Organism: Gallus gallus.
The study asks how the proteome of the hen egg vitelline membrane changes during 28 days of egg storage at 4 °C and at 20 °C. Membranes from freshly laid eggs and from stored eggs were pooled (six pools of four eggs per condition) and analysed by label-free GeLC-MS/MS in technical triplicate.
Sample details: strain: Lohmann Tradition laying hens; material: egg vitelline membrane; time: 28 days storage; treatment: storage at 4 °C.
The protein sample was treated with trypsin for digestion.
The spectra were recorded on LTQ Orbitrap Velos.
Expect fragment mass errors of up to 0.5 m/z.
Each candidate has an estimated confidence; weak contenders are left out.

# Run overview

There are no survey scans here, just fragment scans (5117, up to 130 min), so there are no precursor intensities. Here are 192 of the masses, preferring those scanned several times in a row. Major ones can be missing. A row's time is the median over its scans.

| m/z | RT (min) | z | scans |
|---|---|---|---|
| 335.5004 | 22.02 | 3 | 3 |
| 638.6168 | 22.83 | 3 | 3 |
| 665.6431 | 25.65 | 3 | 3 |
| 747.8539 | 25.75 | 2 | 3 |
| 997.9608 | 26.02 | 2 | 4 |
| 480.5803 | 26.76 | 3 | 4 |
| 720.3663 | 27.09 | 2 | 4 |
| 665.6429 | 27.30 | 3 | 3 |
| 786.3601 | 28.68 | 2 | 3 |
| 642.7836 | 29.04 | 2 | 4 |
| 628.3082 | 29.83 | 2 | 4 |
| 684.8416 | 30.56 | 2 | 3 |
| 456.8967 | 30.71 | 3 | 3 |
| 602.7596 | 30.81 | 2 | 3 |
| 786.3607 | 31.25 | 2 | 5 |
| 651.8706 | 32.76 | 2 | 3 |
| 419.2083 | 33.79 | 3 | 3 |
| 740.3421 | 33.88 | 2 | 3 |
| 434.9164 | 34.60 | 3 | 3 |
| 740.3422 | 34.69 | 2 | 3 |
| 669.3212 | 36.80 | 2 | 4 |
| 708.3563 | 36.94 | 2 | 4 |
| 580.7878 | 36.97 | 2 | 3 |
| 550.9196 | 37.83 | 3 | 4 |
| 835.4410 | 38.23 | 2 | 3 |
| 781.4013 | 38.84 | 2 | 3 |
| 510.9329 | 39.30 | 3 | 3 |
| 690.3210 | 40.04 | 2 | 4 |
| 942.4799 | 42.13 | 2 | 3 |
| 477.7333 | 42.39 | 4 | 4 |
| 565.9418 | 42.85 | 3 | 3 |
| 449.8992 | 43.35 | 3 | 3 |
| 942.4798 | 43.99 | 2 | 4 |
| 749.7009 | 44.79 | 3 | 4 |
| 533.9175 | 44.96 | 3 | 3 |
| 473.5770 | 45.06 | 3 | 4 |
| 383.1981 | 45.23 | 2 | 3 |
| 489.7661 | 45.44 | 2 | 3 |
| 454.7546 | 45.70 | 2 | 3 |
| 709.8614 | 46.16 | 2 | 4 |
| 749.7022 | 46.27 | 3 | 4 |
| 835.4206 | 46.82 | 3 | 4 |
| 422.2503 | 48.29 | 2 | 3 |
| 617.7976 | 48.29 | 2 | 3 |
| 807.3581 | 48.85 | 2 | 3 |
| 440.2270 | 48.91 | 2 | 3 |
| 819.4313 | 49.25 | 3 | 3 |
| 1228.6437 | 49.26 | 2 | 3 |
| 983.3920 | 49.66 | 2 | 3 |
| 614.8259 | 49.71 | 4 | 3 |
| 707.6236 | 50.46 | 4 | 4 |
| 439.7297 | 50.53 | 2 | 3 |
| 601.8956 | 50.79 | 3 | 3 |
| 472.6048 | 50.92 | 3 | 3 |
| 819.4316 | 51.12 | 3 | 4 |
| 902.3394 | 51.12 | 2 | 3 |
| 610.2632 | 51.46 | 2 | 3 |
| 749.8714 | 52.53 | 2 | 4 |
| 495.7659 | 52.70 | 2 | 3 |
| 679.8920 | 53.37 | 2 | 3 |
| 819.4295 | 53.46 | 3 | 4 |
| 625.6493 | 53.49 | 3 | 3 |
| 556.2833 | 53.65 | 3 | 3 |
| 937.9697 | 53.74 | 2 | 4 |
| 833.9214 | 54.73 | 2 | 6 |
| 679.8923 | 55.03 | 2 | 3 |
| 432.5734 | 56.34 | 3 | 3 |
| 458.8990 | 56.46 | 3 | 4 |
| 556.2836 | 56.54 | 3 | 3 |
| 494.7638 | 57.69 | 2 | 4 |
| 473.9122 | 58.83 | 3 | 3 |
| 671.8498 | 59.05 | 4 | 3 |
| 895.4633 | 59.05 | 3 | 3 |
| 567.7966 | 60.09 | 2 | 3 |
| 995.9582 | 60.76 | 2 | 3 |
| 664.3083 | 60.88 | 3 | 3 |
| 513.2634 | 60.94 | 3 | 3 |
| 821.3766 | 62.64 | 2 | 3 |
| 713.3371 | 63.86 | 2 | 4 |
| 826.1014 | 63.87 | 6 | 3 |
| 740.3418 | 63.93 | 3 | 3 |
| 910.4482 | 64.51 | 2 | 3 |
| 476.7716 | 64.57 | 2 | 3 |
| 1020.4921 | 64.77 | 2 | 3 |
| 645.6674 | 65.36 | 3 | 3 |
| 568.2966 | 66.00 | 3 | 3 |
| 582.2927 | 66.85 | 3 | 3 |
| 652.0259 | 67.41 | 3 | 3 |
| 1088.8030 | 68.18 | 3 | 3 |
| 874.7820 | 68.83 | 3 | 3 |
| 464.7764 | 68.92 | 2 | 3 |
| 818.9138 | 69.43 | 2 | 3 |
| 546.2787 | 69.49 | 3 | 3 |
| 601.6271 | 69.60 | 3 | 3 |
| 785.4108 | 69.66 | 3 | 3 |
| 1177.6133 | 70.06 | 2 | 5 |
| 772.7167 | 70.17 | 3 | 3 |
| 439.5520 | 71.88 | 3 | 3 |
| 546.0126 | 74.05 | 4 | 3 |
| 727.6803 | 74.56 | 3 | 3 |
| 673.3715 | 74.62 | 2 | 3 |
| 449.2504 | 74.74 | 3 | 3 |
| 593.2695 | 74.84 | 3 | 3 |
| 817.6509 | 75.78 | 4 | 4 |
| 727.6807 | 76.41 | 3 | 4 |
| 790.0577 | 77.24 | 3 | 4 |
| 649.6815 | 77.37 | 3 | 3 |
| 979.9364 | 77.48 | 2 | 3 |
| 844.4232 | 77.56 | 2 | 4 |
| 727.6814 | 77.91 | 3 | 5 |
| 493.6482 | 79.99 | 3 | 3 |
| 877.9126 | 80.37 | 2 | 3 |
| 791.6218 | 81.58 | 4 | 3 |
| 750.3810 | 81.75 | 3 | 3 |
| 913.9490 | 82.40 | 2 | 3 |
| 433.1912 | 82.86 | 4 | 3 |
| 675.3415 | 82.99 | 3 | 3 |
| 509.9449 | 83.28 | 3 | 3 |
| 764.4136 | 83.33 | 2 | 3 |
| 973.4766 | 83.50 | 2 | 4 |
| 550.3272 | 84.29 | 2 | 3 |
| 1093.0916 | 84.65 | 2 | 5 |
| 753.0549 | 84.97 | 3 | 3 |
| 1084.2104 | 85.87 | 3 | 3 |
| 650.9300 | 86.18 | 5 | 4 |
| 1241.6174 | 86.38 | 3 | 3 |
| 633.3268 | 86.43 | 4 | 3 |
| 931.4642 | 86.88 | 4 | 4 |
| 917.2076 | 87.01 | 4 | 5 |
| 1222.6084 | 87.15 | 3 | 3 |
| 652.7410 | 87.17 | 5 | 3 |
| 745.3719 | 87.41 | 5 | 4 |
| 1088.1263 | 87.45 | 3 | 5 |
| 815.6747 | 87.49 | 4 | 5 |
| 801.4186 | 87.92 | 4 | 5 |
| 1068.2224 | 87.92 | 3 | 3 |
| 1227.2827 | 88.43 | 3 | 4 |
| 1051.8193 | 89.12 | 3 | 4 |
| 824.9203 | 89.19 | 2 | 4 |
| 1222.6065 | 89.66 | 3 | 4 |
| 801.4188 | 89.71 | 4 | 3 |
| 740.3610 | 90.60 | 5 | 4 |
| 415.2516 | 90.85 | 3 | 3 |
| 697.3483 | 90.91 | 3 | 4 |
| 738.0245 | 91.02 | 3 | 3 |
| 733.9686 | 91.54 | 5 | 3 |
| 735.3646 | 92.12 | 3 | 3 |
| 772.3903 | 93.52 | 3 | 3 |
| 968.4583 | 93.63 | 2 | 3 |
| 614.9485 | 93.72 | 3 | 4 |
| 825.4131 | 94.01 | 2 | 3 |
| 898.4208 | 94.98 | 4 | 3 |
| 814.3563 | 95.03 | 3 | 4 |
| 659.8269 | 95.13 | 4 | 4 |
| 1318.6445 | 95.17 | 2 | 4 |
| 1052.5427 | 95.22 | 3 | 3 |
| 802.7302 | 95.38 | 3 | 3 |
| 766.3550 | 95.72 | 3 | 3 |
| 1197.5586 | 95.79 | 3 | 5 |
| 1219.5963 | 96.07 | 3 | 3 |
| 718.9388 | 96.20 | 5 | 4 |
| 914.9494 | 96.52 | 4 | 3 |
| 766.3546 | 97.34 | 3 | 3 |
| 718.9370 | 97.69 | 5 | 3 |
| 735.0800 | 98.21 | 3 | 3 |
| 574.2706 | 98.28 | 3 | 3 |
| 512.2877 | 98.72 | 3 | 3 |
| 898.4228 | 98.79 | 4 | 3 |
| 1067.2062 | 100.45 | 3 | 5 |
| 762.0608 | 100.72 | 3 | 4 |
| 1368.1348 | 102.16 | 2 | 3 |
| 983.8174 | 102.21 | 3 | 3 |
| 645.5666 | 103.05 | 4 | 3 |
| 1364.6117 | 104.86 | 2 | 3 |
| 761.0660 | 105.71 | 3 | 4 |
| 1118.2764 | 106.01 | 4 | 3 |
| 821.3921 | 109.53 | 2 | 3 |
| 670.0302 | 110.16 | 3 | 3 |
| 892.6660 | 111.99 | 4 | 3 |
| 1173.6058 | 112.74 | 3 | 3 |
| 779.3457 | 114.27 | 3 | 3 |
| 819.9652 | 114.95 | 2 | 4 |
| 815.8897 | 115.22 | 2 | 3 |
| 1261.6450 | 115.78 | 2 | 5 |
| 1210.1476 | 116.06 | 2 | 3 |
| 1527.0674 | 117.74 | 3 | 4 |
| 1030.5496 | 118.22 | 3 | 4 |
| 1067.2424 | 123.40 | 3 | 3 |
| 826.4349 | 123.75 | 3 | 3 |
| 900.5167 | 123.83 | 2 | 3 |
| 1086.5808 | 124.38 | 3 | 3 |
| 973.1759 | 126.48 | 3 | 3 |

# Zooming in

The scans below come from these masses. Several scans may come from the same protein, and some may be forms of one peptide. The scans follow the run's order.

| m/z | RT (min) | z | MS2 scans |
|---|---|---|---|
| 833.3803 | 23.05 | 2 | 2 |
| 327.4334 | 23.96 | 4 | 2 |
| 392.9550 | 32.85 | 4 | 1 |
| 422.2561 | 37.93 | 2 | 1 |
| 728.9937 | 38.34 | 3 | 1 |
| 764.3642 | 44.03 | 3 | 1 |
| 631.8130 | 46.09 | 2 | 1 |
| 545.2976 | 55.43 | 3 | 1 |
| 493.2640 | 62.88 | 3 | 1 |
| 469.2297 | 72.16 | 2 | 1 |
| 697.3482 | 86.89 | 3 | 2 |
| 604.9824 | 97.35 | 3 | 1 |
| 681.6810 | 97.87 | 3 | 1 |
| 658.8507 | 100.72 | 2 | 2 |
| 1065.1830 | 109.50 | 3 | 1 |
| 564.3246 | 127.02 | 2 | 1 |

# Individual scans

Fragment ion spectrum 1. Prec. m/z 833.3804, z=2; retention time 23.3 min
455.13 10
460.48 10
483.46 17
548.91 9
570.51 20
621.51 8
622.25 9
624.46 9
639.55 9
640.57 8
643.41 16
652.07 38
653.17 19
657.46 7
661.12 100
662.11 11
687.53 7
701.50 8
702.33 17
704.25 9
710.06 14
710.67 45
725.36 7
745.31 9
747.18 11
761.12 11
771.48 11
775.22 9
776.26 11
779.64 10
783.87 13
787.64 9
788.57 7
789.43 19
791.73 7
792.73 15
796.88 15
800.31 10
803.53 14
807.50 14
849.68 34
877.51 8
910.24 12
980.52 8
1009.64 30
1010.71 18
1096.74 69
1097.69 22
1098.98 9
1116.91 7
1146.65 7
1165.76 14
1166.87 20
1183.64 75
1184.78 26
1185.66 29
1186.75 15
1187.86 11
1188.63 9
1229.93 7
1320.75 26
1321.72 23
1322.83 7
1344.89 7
Fragment annotation: none made
Peptide call: none found

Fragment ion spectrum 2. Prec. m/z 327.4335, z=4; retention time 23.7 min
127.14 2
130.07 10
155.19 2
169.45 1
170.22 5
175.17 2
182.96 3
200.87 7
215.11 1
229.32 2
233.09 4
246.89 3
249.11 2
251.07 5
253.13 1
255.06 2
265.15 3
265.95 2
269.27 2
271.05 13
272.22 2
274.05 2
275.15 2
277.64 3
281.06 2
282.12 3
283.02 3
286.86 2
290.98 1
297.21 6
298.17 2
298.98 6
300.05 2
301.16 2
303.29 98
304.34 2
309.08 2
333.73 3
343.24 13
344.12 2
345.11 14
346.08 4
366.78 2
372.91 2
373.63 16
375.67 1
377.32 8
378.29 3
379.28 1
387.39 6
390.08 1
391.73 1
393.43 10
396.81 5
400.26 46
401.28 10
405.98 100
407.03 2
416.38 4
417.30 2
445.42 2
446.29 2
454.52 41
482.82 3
Fragment annotation:
- 271.05: y8(3+)
- 303.29: y9(3+)
- 343.24: b2
- 345.11: y3
- 400.26: b3
- 401.28: b3 iso1
- 405.98: y8(2+)
- 416.38: y4
- 417.30: y4 iso1
- 454.52: y9(2+)
Peptide call: RWGPGSHLAAVR
ID confidence: 99%
Source protein: Ovocleidin-17 (Q9PRS8)

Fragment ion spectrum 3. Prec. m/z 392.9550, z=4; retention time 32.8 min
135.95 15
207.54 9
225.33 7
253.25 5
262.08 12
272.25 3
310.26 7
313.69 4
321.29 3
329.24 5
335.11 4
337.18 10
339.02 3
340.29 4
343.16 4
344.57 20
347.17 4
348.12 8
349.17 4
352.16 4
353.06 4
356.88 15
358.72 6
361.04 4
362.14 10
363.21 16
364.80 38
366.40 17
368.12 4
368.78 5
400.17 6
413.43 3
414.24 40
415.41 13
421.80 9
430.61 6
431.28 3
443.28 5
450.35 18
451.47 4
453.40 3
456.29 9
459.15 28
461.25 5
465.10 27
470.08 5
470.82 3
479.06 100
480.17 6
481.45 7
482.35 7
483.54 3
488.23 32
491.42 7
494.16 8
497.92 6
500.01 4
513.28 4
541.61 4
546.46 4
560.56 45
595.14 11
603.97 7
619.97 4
Fragment annotation:
- 135.95: imm Y
- 262.08: y2
- 356.88: b6(2+)
- 363.21: y3
- 443.28: b4
- 450.35: y4
- 451.47: y4 iso1
- 479.06: b8(2+)
- 560.56: b9(2+)
Peptide call: ASHFIRPFYSTSR
ID confidence: 98%
Source protein: Alpha-2-macroglobulin like 1 (A2ML1, A0A8V0ZQ48)

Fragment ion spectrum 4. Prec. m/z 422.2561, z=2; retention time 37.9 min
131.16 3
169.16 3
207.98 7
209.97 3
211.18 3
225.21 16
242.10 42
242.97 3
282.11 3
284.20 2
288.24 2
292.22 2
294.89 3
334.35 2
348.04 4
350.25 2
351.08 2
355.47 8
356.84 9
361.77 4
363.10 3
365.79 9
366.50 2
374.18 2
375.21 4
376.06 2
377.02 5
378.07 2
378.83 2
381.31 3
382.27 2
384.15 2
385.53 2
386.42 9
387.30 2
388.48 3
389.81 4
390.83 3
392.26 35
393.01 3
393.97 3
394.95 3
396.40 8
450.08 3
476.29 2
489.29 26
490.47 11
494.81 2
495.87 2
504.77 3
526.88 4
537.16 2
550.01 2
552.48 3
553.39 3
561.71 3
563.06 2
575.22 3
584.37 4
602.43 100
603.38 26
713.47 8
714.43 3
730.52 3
Fragment annotation:
- 225.21: b2-NH3
- 242.10: b2
- 375.21: y3
- 489.29: y4
- 490.47: y4 iso1
- 553.39: b5-NH3
- 584.37: y5-H2O
- 602.43: y5
- 603.38: y5 iso1
Peptide call: QILNTVR
ID confidence: 35%
Other contenders: IQLNTVR (10%)
These differ by one swap of neighbours.
Source protein: Phosphoinositide phospholipase C (PLCE1, A0A8V0Z643), if the peptide is right

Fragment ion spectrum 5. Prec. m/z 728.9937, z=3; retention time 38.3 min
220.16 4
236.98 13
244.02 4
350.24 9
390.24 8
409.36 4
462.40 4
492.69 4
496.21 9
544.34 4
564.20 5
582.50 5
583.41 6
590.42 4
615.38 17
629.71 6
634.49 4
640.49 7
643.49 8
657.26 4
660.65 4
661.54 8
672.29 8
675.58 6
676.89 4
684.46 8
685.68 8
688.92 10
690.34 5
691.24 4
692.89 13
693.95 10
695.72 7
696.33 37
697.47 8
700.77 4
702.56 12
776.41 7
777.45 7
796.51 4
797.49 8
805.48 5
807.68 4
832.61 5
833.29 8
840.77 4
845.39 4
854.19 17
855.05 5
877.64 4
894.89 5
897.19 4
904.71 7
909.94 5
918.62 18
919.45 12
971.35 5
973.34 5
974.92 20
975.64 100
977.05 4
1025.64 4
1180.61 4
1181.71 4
Fragment annotation:
- 236.98: b2
- 350.24: b3
- 496.21: y9(2+)
- 643.49: y6-H2O
- 661.54: y6
- 696.33: y17(3+) or b11-H2O(2+)
- 776.41: y7
- 854.19: y14(2+)
- 918.62: y15(2+)
- 974.92: y16(2+)
Peptide call: VHIENYYC(cam)DSKDGLSC(cam)PK
ID confidence: 99%
Source protein: Mucin-5AC (A0A8V1A049)

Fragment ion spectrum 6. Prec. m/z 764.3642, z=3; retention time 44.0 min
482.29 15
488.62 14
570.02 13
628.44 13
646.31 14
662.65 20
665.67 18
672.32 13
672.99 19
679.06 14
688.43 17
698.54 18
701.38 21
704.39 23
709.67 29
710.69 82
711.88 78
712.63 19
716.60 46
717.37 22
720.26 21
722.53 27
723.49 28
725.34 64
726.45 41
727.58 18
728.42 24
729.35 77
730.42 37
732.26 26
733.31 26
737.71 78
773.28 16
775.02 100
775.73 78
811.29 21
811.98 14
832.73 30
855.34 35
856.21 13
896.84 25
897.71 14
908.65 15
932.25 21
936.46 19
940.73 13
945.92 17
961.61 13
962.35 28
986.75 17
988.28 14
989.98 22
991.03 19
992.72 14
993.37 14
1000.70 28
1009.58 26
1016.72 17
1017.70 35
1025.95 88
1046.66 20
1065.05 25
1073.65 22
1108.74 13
Fragment annotation: none made
Peptide call: no confident match

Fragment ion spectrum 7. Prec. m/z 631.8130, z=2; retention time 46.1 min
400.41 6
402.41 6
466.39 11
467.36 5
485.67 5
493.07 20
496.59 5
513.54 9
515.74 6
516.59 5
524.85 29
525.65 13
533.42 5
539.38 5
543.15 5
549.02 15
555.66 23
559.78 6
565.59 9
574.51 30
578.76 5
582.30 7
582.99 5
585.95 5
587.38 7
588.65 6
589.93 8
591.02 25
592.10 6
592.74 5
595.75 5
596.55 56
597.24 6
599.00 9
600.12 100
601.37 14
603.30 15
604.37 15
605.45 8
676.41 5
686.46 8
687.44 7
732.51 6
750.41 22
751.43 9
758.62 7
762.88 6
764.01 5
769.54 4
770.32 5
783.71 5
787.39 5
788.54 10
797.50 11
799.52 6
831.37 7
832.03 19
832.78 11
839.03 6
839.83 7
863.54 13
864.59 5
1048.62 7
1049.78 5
Fragment annotation:
- 400.41: b4
- 466.39: y4
- 467.36: y4 iso1
- 513.54: b5
- 524.85: y9(2+)
- 565.59: y10-H2O(2+)
- 574.51: y10(2+)
- 603.30: y5
- 732.51: y6-H2O
- 750.41: y6
- 751.43: y6 iso1
- 797.50: b7
- 863.54: y7
- 864.59: y7 iso1
- 1048.62: y9
- 1049.78: y9 iso1
Peptide call: DVGQLFHTAM(ox)K
ID confidence: 99%
Source protein: Alpha-2-macroglobulin like 1 (A2ML1, A0A8V0ZQ48)

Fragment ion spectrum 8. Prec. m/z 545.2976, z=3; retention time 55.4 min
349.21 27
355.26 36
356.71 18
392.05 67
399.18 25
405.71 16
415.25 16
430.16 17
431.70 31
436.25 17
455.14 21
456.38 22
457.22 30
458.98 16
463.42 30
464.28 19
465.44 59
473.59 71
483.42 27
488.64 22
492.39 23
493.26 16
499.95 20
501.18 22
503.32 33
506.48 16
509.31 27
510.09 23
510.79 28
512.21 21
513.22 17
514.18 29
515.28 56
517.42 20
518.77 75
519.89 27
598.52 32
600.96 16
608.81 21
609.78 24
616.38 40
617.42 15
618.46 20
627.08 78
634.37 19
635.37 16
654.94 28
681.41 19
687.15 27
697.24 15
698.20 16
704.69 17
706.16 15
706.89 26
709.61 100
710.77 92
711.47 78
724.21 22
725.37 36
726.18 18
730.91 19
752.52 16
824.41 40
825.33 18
Fragment annotation:
- 355.26: b3
- 399.18: y3
- 463.42: b8(2+)
- 483.42: b4
- 518.77: y8(2+)
- 598.52: b5
- 618.46: b10(2+)
- 687.15: b11(2+)
- 709.61: y5
- 824.41: y6
- 825.33: y6 iso1
Peptide call: RVVKDVLDYFHSR
ID confidence: 95%
Source protein: Retinoic acid receptor responder protein 2 (A0A0K0PUH6)

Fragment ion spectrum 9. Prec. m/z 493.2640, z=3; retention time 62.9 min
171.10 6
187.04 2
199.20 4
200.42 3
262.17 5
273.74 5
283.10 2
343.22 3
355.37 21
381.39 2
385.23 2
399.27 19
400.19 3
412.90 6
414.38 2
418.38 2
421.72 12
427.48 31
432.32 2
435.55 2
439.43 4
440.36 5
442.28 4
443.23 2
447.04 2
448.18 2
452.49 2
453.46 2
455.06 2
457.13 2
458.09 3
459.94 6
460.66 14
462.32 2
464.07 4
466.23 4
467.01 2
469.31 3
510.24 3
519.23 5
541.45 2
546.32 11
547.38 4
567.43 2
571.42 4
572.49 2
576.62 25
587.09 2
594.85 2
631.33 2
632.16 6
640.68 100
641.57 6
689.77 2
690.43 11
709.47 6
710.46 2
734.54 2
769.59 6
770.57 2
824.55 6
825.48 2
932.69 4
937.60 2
Against scan 8, the neutral mass is about 156.10 Da lighter. The peaks in common include scan 8's y3, y5 and y6. Shifted by that mass, divided by the ion's charge: that scan's b3 to 199.20 (b2 here), b5 to 442.28 (b4 here), b8(2+) to 385.23 (b7(2+) here).
Fragment annotation:
- 171.10: a2
- 199.20: b2
- 262.17: y2
- 273.74: y4(2+)
- 355.37: y5(2+)
- 385.23: b7(2+)
- 399.27: y3
- 400.19: y3 iso1
- 412.90: y6(2+)
- 427.48: y10(3+)
- 442.28: b4
- 443.23: b4 iso1
- 469.31: y7(2+)
- 541.45: b5
- 546.32: y4
- 547.38: y4 iso1
- 576.62: y9(2+)
- 640.68: y10(2+)
- 709.47: y5
- 710.46: y5 iso1
- 769.59: b7
- 770.57: b7 iso1
- 824.55: y6
- 825.48: y6 iso1
- 932.69: b8
Peptide call: VVKDVLDYFHSR
ID confidence: 99%
Source protein: Retinoic acid receptor responder protein 2 (A0A0K0PUH6)

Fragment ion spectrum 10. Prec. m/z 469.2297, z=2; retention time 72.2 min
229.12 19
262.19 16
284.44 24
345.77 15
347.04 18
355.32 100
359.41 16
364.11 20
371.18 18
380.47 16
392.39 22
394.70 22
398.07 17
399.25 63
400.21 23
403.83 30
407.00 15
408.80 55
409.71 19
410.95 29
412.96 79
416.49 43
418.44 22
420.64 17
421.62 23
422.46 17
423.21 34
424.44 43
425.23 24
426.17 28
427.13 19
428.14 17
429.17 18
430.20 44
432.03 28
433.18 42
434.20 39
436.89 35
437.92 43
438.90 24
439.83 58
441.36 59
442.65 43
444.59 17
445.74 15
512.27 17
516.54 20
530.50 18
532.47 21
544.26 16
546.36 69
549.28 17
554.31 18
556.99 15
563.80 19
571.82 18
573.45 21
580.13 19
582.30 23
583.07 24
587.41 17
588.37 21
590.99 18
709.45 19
Compared with scan 9, the neutral mass is about 540.33 Da lighter. Shared peaks include that scan's y2, y3, y4, y5, y5(2+) and y6(2+). Moved by the same mass: scan 9's b7 to 229.12 (b2 here).
Fragment annotation:
- 229.12: b2
- 262.19: y2
- 355.32: y5(2+)
- 364.11: a3
- 399.25: y3
- 400.21: y3 iso1
- 412.96: y6(2+)
- 546.36: y4
- 709.45: y5
Peptide call: LDYFHSR
ID confidence: 95%
Source protein: Retinoic acid receptor responder protein 2 (A0A0K0PUH6)

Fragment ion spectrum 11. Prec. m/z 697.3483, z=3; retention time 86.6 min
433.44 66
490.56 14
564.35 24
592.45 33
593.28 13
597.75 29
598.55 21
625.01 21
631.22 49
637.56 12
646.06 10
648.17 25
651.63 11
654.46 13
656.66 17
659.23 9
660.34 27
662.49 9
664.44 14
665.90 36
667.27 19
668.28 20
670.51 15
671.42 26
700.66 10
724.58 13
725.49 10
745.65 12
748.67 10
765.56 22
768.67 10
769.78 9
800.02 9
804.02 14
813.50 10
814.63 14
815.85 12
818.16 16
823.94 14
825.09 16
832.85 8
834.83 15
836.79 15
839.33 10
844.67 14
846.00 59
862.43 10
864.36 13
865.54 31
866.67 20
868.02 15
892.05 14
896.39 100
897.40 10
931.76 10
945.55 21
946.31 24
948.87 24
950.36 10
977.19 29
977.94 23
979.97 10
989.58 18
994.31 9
Fragment annotation:
- 433.44: y7(2+)
- 592.45: y10(2+)
- 656.66: y11(2+)
- 671.42: y5
- 765.56: y13(2+)
- 865.54: y7
- 866.67: y7 iso1
- 896.39: y15(2+)
- 945.55: y16(2+)
Peptide call: LSVTC(cam)M(ox)AQGFNPPHLFVR
ID confidence: 99%
Source protein: Ig mu chain C region (P01875)

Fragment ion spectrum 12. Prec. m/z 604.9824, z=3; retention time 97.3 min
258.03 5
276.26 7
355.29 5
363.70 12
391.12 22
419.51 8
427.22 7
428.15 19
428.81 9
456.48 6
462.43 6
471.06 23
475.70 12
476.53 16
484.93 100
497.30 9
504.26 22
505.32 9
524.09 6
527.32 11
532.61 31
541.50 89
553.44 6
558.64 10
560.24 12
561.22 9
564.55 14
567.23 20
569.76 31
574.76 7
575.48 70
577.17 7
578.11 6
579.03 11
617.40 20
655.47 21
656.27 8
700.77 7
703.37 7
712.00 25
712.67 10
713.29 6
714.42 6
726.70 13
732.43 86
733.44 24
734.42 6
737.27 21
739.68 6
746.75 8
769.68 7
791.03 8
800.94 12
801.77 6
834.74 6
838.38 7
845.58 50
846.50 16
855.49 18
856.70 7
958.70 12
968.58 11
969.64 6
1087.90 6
Fragment annotation:
- 276.26: y2
- 363.70: b6(2+)
- 391.12: y3
- 428.15: b7(2+)
- 484.93: b8(2+)
- 497.30: b4
- 504.26: y4
- 505.32: y4 iso1
- 532.61: b9-H2O(2+)
- 541.50: b9(2+)
- 617.40: y5
- 655.47: b11(2+)
- 712.00: b12(2+)
- 732.43: y6
- 733.44: y6 iso1
- 737.27: y12(2+)
- 769.68: b13(2+)
- 800.94: y13(2+)
- 838.38: b7-NH3
- 845.58: y7
- 846.50: y7 iso1
- 855.49: b7
- 958.70: y8
- 968.58: b8
- 969.64: b8 iso1
Peptide call: DPQRTQELLDILDEK
ID confidence: 99%
Source protein: Alpha-2-macroglobulin like 1 (A2ML1, A0A8V0ZQ48)

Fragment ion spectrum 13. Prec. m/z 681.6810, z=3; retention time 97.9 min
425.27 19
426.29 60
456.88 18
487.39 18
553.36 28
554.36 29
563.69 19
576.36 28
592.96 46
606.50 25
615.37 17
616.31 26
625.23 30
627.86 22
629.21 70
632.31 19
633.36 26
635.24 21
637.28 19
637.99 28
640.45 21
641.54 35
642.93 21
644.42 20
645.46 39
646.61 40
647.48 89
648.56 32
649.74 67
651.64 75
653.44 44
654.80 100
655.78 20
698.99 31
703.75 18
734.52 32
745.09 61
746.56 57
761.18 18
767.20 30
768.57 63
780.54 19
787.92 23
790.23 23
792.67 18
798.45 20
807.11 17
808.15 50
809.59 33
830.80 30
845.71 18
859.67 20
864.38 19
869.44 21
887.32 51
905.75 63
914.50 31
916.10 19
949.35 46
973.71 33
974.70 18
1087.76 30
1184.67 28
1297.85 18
Fragment annotation:
- 576.36: y5
- 592.96: b10(2+)
- 640.45: b11-H2O(2+)
- 647.48: y6
- 648.56: y6 iso1
- 649.74: b11(2+)
- 698.99: b12(2+)
- 734.52: b13(2+)
- 746.56: y7
- 808.15: y14(2+)
- 859.67: y8
- 905.75: b16(2+)
- 949.35: b17(2+)
- 1184.67: b10
Peptide call: VVETNYDEYALVATQISK
ID confidence: 90%
Source protein: Prostaglandin-H2 D-isomerase (PTGDS, A0A8V1A8R1)

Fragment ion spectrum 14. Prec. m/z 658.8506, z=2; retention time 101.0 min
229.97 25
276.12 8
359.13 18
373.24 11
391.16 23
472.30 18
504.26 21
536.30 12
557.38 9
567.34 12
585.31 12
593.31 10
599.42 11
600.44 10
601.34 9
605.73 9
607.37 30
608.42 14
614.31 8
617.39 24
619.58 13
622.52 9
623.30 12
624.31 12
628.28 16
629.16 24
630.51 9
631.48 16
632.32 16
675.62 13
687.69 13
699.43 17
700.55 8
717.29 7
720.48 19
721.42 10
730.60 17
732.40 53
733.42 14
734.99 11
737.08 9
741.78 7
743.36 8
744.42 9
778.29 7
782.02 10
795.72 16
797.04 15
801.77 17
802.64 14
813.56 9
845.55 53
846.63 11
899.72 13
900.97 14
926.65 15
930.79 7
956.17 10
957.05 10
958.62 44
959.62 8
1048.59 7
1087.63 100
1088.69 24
Relative to scan 12, this peptide measures about 496.24 Da lighter. Shared peaks include that scan's y2, y3, y4, y5, y6, y7 and y8. Moved by the same mass: scan 12's b7 to 359.13 (b3 here), b8 to 472.30 (b4 here).
Fragment annotation:
- 276.12: y2
- 359.13: b3
- 373.24: y3-H2O
- 391.16: y3
- 472.30: b4
- 504.26: y4
- 557.38: a5
- 567.34: b5-H2O
- 585.31: b5
- 599.42: y5-H2O or y10-H2O(2+)
- 617.39: y5
- 732.40: y6
- 733.42: y6 iso1
- 813.56: b7
- 845.55: y7
- 846.63: y7 iso1
- 926.65: b8
- 958.62: y8
- 959.62: y8 iso1
- 1087.63: y9
- 1088.69: y9 iso1
Peptide call: TQELLDILDEK
ID confidence: 99%
Source protein: Alpha-2-macroglobulin like 1 (A2ML1, A0A8V0ZQ48)

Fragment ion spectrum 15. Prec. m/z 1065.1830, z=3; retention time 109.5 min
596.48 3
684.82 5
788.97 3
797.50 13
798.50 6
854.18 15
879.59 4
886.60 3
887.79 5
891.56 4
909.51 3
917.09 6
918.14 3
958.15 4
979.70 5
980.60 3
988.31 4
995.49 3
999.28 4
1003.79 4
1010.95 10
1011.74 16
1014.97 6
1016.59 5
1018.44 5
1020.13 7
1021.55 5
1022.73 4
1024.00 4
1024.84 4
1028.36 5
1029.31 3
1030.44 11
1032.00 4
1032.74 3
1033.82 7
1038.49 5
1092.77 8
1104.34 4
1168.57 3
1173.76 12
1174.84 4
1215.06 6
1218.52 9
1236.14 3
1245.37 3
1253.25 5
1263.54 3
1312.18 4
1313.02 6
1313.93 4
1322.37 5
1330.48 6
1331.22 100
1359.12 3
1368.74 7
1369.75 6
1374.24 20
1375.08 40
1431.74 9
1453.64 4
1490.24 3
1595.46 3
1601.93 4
Fragment annotation:
- 797.50: y15(2+)
- 854.18: y16(2+)
- 995.49: y10
- 1010.95: y18(2+)
- 1092.77: y19(2+)
- 1173.76: b10 or y20(2+)
- 1368.74: y13
- 1369.75: y13 iso1
- 1374.24: y24(2+)
Peptide call: FGELSPESYYWQLPQPYLGDKVGSYGGR
ID confidence: 90%
Source protein: Basement membrane-specific heparan sulfate proteoglycan core protein (HSPG2, A0A8V0Z3S9)

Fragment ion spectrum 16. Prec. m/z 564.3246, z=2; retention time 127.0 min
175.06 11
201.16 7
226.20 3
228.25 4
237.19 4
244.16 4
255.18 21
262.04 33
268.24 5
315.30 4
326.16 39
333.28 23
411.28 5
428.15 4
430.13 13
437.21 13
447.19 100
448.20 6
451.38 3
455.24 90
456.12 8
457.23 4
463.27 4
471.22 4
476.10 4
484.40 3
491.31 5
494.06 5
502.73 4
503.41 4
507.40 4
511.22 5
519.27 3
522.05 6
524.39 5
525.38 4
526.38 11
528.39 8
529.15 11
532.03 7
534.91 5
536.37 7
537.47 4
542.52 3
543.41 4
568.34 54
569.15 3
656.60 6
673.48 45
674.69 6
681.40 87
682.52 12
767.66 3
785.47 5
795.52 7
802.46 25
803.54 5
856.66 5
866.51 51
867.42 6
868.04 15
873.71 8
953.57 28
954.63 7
Fragment annotation: none made
Peptide call: unassigned

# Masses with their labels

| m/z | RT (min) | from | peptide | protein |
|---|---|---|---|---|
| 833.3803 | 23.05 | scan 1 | no label | - |
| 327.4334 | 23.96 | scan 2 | RWGPGSHLAAVR | Ovocleidin-17 (Q9PRS8) |
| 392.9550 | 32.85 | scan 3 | ASHFIRPFYSTSR | A2ML1 |
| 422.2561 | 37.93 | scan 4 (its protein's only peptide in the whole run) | QILNTVR (only a guess) | PLCE1, if the peptide is right (rests on one peptide) |
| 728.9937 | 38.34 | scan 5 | VHIENYYC(cam)DSKDGLSC(cam)PK | Mucin-5AC (A0A8V1A049) |
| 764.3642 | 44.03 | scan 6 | no label | - |
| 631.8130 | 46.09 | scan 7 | DVGQLFHTAM(ox)K | A2ML1 |
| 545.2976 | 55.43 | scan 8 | RVVKDVLDYFHSR | Retinoic acid receptor responder protein 2 (A0A0K0PUH6) |
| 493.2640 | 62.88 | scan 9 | VVKDVLDYFHSR | Retinoic acid receptor responder protein 2 (A0A0K0PUH6) |
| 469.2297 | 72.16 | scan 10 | LDYFHSR | Retinoic acid receptor responder protein 2 (A0A0K0PUH6) |
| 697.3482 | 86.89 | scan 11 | LSVTC(cam)M(ox)AQGFNPPHLFVR | Ig mu chain C region (P01875) |
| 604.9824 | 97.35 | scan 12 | DPQRTQELLDILDEK | A2ML1 |
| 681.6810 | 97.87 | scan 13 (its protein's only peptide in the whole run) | VVETNYDEYALVATQISK | PTGDS (rests on one peptide) |
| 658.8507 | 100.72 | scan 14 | TQELLDILDEK | A2ML1 |
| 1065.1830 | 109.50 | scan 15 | FGELSPESYYWQLPQPYLGDKVGSYGGR | HSPG2 |
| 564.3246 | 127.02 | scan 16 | no label | - |

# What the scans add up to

- Scans 3, 7, 12 and 14: 4 peptides of Alpha-2-macroglobulin like 1 (A2ML1, A0A8V0ZQ48). These scans cover residues 15-27, 653-663 and 724-738 of its 1028 residues.
- Scans 8, 9 and 10: 3 peptides of Retinoic acid receptor responder protein 2 (A0A0K0PUH6). These scans cover residues 25-37 of its 162 residues.